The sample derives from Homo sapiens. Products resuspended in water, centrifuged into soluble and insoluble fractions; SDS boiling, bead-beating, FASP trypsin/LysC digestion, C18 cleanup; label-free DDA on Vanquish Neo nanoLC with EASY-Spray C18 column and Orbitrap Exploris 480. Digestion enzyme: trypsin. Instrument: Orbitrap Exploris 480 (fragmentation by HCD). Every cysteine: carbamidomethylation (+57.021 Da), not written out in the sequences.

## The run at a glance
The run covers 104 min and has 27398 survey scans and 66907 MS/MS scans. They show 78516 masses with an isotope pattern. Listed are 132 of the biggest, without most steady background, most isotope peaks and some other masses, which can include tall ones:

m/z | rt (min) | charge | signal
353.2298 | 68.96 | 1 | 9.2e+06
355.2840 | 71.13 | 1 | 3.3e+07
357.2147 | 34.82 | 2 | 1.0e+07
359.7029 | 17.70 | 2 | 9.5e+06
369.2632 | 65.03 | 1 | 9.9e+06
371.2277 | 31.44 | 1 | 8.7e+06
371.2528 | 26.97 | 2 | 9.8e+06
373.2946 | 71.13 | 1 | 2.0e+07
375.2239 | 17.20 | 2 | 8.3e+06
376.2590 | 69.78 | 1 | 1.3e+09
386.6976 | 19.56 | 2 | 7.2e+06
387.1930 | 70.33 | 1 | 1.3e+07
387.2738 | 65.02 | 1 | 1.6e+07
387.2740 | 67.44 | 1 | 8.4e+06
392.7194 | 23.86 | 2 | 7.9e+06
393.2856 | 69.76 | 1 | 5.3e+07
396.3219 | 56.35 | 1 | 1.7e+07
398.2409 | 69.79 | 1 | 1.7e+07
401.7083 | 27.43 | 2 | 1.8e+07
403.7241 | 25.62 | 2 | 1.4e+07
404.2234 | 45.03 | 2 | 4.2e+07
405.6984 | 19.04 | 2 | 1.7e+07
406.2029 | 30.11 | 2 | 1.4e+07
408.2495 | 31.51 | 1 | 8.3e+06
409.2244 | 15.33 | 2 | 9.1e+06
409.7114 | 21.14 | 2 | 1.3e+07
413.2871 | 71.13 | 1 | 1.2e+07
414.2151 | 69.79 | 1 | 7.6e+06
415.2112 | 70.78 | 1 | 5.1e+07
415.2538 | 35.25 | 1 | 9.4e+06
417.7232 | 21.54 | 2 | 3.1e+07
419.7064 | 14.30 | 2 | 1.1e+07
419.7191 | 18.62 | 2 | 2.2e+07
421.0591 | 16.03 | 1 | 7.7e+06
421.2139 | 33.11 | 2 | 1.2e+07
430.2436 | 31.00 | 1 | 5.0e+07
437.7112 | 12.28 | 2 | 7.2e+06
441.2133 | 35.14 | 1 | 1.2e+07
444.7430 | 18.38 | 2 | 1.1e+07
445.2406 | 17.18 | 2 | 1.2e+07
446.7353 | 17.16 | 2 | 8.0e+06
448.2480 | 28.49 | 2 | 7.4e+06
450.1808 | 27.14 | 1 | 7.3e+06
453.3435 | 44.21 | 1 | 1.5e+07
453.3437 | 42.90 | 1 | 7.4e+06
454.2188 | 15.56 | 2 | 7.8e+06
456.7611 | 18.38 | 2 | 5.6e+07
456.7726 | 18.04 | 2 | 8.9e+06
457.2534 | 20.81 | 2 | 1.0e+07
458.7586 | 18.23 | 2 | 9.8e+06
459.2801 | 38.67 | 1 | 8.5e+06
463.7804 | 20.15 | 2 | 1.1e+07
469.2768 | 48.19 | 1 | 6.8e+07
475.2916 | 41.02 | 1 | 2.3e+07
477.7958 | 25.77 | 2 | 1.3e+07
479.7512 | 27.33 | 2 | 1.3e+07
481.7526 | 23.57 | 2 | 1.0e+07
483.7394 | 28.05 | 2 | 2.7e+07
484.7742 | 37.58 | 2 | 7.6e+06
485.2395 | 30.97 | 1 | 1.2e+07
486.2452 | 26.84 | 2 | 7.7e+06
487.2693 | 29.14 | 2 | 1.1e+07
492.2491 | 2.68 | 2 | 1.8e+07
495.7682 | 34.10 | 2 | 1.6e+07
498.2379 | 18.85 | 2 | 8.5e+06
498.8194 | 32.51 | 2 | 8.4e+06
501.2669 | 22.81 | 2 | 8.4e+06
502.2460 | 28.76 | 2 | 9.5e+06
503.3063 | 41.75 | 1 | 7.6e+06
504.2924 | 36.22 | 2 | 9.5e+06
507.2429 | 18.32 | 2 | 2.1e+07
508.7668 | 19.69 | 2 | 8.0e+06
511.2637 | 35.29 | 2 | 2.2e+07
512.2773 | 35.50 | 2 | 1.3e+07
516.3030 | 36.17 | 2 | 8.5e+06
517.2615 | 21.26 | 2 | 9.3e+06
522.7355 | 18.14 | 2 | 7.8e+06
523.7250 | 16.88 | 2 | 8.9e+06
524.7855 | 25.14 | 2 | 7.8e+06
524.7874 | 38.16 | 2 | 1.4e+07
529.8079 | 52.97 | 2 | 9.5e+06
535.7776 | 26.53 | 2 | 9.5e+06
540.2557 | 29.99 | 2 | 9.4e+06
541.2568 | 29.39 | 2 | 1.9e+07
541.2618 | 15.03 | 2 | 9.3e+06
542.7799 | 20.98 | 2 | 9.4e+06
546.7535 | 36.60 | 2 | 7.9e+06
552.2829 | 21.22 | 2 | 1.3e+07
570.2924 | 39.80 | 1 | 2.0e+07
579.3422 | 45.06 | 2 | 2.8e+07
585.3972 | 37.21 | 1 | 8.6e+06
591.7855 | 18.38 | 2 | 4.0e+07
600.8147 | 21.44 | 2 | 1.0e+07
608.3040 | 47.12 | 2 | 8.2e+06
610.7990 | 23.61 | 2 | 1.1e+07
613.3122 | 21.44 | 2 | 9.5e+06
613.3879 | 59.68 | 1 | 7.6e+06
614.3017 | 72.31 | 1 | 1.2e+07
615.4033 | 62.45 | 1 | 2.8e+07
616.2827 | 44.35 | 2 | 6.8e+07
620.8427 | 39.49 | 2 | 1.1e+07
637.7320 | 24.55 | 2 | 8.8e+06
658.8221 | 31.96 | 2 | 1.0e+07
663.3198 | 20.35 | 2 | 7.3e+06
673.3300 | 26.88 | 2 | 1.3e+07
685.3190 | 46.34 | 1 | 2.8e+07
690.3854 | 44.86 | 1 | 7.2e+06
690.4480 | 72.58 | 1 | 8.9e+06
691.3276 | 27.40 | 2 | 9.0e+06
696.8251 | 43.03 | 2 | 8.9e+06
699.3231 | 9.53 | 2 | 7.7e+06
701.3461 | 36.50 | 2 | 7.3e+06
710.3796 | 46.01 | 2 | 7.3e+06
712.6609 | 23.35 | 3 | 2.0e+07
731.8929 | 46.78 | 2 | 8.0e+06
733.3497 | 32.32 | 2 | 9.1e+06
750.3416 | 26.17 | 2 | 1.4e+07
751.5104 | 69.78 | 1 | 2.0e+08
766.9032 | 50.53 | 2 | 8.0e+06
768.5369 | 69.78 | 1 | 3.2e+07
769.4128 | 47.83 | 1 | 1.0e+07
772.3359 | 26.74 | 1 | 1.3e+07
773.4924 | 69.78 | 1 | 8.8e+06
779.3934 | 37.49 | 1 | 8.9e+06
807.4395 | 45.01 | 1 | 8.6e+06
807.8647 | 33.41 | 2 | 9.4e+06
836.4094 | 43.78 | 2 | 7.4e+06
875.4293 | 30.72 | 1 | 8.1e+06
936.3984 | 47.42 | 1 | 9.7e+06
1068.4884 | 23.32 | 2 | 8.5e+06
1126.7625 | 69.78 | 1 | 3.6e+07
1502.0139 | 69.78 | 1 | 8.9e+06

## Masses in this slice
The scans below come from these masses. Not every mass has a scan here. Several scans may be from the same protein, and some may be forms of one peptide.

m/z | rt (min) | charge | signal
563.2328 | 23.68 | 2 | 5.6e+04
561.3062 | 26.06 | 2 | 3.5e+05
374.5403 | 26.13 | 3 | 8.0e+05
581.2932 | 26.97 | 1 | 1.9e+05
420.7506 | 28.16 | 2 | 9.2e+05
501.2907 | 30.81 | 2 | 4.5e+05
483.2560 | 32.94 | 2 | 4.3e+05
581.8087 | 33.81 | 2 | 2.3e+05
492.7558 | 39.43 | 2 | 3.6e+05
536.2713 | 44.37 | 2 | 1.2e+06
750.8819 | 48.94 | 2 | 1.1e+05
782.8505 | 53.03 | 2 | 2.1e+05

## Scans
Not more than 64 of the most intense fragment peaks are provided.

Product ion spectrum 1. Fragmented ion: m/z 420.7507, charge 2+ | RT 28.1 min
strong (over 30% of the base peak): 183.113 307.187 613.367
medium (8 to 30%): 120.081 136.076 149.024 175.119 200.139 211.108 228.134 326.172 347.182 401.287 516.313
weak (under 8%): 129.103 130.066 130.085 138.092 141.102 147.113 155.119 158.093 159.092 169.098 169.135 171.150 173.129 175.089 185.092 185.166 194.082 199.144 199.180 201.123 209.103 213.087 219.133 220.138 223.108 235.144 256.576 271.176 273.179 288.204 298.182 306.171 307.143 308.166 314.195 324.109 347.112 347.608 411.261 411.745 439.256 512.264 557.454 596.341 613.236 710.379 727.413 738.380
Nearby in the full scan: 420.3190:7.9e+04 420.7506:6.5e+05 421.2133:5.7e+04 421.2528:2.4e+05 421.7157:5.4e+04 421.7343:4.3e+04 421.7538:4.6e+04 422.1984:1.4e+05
Explained peaks: {"613.367": "y5", "307.187": "y5(2+)", "401.287": "y3", "516.313": "y4", "175.119": "y1", "211.108": "b2-17", "228.134": "b2", "200.139": "a2", "326.172": "int. PDL", "213.087": "int. PD", "727.413": "y6", "596.341": "y5-17", "288.204": "y2", "185.092": "int. PD-28", "298.182": "y5-18(2+)", "710.379": "y6-17", "271.176": "y2-17", "439.256": "int. PDLI", "158.093": "y1-17", "411.745": "parent-18(2+)"}
Match: LNPDLIR
Posterior probability: 0.99

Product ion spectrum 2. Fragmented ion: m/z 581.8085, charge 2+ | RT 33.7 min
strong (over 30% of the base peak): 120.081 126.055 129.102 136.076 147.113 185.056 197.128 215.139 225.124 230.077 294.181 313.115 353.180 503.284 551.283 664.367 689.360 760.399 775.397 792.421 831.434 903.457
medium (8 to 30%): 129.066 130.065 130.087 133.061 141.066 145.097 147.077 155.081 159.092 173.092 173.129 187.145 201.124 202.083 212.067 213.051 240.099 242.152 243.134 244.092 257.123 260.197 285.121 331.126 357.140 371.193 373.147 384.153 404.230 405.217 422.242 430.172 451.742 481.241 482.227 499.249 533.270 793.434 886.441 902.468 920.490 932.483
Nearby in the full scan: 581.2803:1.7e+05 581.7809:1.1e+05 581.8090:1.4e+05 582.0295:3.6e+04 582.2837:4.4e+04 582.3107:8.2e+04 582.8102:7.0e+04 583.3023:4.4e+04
Explained peaks: {"215.139": "a2", "147.113": "y1", "664.367": "y5", "551.283": "y4", "353.180": "b3-18", "792.421": "y6", "129.102": "y1-18", "294.181": "y2", "120.081": "immonium F", "775.397": "y6-17", "225.124": "b2-18", "903.457": "y7-17", "920.490": "y7", "130.087": "y1-17", "451.742": "y7-18(2+)", "371.193": "b3", "422.242": "y3", "533.270": "y4-18", "243.134": "b2", "405.217": "y3-17", "404.230": "y3-18", "481.241": "b4-18", "242.152": "int. LQ", "499.249": "b4", "482.227": "b4-17", "257.123": "int. QQ", "902.468": "y7-18"}
Match: ELQQLEQFK
Posterior probability: 0.99

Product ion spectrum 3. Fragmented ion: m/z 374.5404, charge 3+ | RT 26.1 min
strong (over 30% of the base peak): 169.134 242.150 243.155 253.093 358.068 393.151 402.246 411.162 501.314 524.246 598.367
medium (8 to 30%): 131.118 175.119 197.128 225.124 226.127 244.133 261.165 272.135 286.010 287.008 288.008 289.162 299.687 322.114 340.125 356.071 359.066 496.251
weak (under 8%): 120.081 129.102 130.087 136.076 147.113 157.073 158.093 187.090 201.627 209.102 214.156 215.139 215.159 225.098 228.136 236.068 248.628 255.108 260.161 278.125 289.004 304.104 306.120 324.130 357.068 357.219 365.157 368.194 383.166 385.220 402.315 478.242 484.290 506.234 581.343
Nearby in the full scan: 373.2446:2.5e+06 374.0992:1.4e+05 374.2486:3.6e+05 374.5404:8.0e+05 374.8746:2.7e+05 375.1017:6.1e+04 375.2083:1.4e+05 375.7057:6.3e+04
Explained peaks: {"402.246": "y3", "411.162": "b4", "524.246": "b5", "501.314": "y4", "393.151": "b4-18", "598.367": "y5", "253.093": "b2", "169.134": "int. PV-28", "175.119": "y1", "299.687": "y5(2+)", "340.125": "b3", "322.114": "b3-18", "289.162": "y2", "197.128": "int. PV", "272.135": "y2-17", "496.251": "a5", "385.220": "y3-17", "225.098": "a2", "383.166": "a4", "506.234": "b5-18", "158.093": "y1-17", "228.136": "int. IN", "581.343": "y5-17", "201.627": "y3(2+)", "484.290": "y4-17"}
Match: DHSAIPVINR
Posterior probability: 0.99

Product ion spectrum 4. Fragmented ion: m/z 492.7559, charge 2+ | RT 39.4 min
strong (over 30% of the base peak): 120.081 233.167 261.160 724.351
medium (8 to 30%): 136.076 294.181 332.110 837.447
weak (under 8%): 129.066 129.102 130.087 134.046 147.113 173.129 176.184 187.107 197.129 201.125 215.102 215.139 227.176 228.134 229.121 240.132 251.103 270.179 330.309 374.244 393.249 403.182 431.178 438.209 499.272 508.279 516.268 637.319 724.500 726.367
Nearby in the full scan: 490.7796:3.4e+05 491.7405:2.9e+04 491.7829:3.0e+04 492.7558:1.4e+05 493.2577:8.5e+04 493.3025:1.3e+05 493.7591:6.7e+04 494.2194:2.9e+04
Explained peaks: {"120.081": "immonium F", "233.167": "a2", "261.160": "b2", "724.351": "y6", "294.181": "y2", "332.110": "int. SED", "431.178": "int. SEDV", "129.102": "y1-18", "147.113": "y1", "508.279": "y4", "393.249": "y3", "215.102": "int. DV", "201.125": "int. LS", "130.087": "y1-17", "187.107": "int. DV-28", "637.319": "y5", "173.129": "int. LS-28"}
Match: FLSEDVFK
Posterior probability: 0.99

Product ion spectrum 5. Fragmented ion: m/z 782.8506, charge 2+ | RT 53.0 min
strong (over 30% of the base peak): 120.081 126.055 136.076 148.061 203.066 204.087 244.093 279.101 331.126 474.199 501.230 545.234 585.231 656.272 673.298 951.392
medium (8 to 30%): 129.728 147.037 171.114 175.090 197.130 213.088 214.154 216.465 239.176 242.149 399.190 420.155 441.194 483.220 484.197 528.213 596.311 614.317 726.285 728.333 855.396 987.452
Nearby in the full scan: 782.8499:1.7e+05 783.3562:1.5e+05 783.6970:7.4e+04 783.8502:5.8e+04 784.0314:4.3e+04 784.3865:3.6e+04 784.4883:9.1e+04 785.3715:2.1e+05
Explained peaks: {"279.101": "y2", "951.392": "y9", "331.126": "b3", "148.061": "y1", "120.081": "immonium F", "545.234": "int. PDFNA", "474.199": "int. PDFN", "501.230": "b5", "203.066": "b2", "244.093": "int. DQ", "483.220": "b5-18", "213.088": "int. PD", "614.317": "b6", "171.114": "int. IG", "214.154": "int. QI-28", "596.311": "b6-18", "242.149": "int. QI"}
Match: SDQIGLPDFNAGAME
Posterior probability: 0.90

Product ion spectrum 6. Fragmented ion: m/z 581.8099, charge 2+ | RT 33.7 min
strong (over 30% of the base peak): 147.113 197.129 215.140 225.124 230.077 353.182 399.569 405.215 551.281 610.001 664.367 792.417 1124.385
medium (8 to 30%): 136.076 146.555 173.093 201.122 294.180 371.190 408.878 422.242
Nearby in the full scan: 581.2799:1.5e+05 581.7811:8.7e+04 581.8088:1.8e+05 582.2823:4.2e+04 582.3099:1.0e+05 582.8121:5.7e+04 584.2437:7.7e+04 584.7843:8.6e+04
The same precursor as scan 2 and at about the same time. Recurring here: that scan's b3, y1, y2, y3, y4, y5 and y6.
Explained peaks: {"215.140": "a2", "147.113": "y1", "353.182": "b3-18", "551.281": "y4", "405.215": "y3-17", "792.417": "y6", "225.124": "b2-18", "664.367": "y5", "371.190": "b3", "294.180": "y2", "422.242": "y3"}
Match: ELQQLEQFK
Posterior probability: 0.99

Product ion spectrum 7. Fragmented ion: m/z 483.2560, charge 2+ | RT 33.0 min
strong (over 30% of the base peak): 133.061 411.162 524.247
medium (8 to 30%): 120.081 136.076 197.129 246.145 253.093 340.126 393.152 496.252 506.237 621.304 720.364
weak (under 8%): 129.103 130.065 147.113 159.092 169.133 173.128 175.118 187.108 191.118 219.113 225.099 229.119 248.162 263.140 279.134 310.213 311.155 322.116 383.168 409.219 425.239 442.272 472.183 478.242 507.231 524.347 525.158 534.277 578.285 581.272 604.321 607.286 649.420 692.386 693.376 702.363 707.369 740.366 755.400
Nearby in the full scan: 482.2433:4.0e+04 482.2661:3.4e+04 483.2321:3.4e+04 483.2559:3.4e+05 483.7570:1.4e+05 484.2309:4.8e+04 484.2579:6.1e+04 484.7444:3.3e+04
Compared with scan 3, the neutral mass is about 156.10 Da lighter. Recurring here: that scan's b2, b3, b4 and b5. Shifted by that mass: scan 3's y2 to 133.061 (y1 here), y3 to 246.145 (y2 here).
Explained peaks: {"133.061": "y1", "524.247": "b5", "411.162": "b4", "393.152": "b4-18", "246.145": "y2", "720.364": "b7", "253.093": "b2", "496.252": "a5", "197.129": "int. PV", "340.126": "b3", "621.304": "b6", "506.237": "b5-18", "229.119": "y2-17", "311.155": "b6(2+)", "322.116": "b3-18", "169.133": "int. PV-28", "702.363": "b7-18", "310.213": "int. IPV", "225.099": "a2", "383.168": "a4", "425.239": "y4-17", "409.219": "int. HSAI"}
Match: DHSAIPVIN
Posterior probability: 0.99

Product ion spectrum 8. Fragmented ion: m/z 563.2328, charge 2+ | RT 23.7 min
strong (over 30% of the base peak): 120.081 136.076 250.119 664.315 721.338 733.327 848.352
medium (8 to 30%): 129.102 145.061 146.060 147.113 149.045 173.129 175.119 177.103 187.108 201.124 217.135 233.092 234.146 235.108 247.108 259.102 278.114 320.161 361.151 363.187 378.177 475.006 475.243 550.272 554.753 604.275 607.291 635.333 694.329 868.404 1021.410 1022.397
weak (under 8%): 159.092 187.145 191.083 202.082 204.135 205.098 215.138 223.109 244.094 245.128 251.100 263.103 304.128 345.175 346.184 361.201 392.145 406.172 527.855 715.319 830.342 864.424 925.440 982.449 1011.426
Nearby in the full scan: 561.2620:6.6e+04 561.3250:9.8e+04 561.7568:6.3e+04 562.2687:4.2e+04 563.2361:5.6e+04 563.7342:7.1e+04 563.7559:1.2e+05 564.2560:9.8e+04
Explained peaks: {"136.076": "immonium Y", "848.352": "y6", "250.119": "a2", "733.327": "y5", "175.119": "y1", "604.275": "y4", "475.243": "y3", "278.114": "b2", "159.092": "immonium W", "1011.426": "y7", "715.319": "y5-18", "361.201": "y2", "830.342": "y6-18"}
Match: NYDEENWR
Posterior probability: 0.99

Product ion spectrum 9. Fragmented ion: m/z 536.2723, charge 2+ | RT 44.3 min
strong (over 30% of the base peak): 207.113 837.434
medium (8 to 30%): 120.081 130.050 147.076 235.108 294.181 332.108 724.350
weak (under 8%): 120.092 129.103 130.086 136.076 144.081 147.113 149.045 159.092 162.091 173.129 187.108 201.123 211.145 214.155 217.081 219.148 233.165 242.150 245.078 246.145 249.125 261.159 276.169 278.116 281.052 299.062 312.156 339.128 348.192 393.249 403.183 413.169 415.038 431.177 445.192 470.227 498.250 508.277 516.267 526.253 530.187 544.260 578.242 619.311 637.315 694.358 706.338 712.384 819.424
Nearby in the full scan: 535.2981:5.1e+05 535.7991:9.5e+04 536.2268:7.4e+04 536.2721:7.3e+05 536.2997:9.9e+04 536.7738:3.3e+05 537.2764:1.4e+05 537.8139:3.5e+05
Against scan 4, this peptide measures about 87.03 Da heavier. The peaks in common include that scan's y1, y2, y3, y4, y5 and y6. Moved by the same mass: that scan's b2 to 348.192 (b3 here).
Explained peaks: {"207.113": "a2", "837.434": "y7", "724.350": "y6", "235.108": "b2", "120.081": "immonium F", "294.181": "y2", "332.108": "int. SED", "431.177": "int. SEDV", "445.192": "int. LSED", "147.113": "y1", "508.277": "y4", "393.249": "y3", "637.315": "y5", "129.103": "y1-18", "233.165": "int. FL-28", "201.123": "int. LS", "130.086": "y1-17", "819.424": "y7-18", "348.192": "b3", "276.169": "y2-18", "173.129": "int. LS-28", "245.078": "int. ED", "217.081": "int. SE", "261.159": "int. FL", "706.338": "y6-18", "619.311": "y5-18"}
Match: SFLSEDVFK
Posterior probability: 0.99

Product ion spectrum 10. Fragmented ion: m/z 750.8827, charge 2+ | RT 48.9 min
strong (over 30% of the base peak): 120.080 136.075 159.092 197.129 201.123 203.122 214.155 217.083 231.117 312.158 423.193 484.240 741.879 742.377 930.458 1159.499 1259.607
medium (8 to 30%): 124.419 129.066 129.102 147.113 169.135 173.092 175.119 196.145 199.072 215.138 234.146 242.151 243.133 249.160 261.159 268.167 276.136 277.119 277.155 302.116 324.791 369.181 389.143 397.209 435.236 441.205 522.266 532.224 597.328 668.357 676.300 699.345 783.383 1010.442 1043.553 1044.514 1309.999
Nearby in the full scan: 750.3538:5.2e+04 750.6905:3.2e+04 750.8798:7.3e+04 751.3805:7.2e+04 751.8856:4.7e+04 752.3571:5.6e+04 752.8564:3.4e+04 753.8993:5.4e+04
Explained peaks: {"214.155": "a2", "136.075": "immonium Y", "120.080": "immonium F", "1259.607": "y11", "930.458": "y8", "742.377": "parent-17(2+)", "484.240": "y4", "741.879": "parent-18(2+)", "312.158": "b3-17", "201.123": "int. IS", "217.083": "int. SE", "147.113": "y1", "234.146": "y2", "1043.553": "y9", "242.151": "b2", "668.357": "y6", "441.205": "b4-17", "199.072": "int. SE-18", "783.383": "y7", "261.159": "int. LF", "397.209": "y3", "243.133": "int. EL", "597.328": "y5", "215.138": "int. EL-28", "129.102": "y1-18", "522.266": "y9(2+)"}
Match: QISELFDAISYSK
Posterior probability: 0.99

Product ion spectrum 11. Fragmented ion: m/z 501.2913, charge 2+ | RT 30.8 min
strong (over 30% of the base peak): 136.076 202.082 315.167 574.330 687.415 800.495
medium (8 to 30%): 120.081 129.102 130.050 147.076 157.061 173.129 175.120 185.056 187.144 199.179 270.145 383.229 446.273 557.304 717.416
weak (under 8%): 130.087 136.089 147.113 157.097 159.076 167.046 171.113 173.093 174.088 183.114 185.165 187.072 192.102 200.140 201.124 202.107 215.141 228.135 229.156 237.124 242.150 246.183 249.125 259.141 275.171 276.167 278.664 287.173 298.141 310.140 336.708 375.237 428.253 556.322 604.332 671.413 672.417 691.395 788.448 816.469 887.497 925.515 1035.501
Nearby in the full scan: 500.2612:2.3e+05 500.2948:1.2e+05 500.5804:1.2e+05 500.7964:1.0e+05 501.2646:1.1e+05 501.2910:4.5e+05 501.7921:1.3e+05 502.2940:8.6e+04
Explained peaks: {"202.082": "b2", "574.330": "y5", "687.415": "y6", "315.167": "b3", "800.495": "y7", "446.273": "y4", "173.129": "int. VT-28", "175.120": "y1", "557.304": "y5-17", "185.056": "b2-17", "174.088": "a2", "375.237": "y3", "201.124": "int. VT", "276.167": "y2", "556.322": "y5-18", "228.135": "int. NL", "259.141": "y2-17", "200.140": "int. NL-28", "183.114": "int. VT-18", "298.141": "b3-17", "287.173": "a3", "171.113": "int. AV", "278.664": "y5-18(2+)", "428.253": "b4", "242.150": "int. IQ"}
Match: SNLIQAVTR
Posterior probability: 0.99

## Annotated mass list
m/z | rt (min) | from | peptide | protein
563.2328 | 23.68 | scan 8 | NYDEENWR | ANPEP
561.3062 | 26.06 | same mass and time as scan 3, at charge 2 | DHSAIPVINR | ANPEP
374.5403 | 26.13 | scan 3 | DHSAIPVINR | ANPEP
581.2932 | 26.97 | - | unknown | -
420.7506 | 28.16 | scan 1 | LNPDLIR | ANPEP
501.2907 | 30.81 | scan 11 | SNLIQAVTR | ANPEP
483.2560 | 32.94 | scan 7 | DHSAIPVIN | ANPEP
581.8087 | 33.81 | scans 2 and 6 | ELQQLEQFK | ANPEP
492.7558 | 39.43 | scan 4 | FLSEDVFK | ANPEP
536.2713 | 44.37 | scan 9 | SFLSEDVFK | ANPEP
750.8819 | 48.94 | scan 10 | QISELFDAISYSK | ANPEP
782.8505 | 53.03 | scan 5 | SDQIGLPDFNAGAME | ANPEP

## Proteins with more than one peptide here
- Scans 1, 2, 3, 4, 5, 6, 7, 8, 9, 10 and 11: 10 peptides of Aminopeptidase N (ANPEP, P15144). These scans cover residues 341-355, 467-479, 489-497, 633-640, 649-658, 849-855, 899-907 and 914-922 of its 967 residues.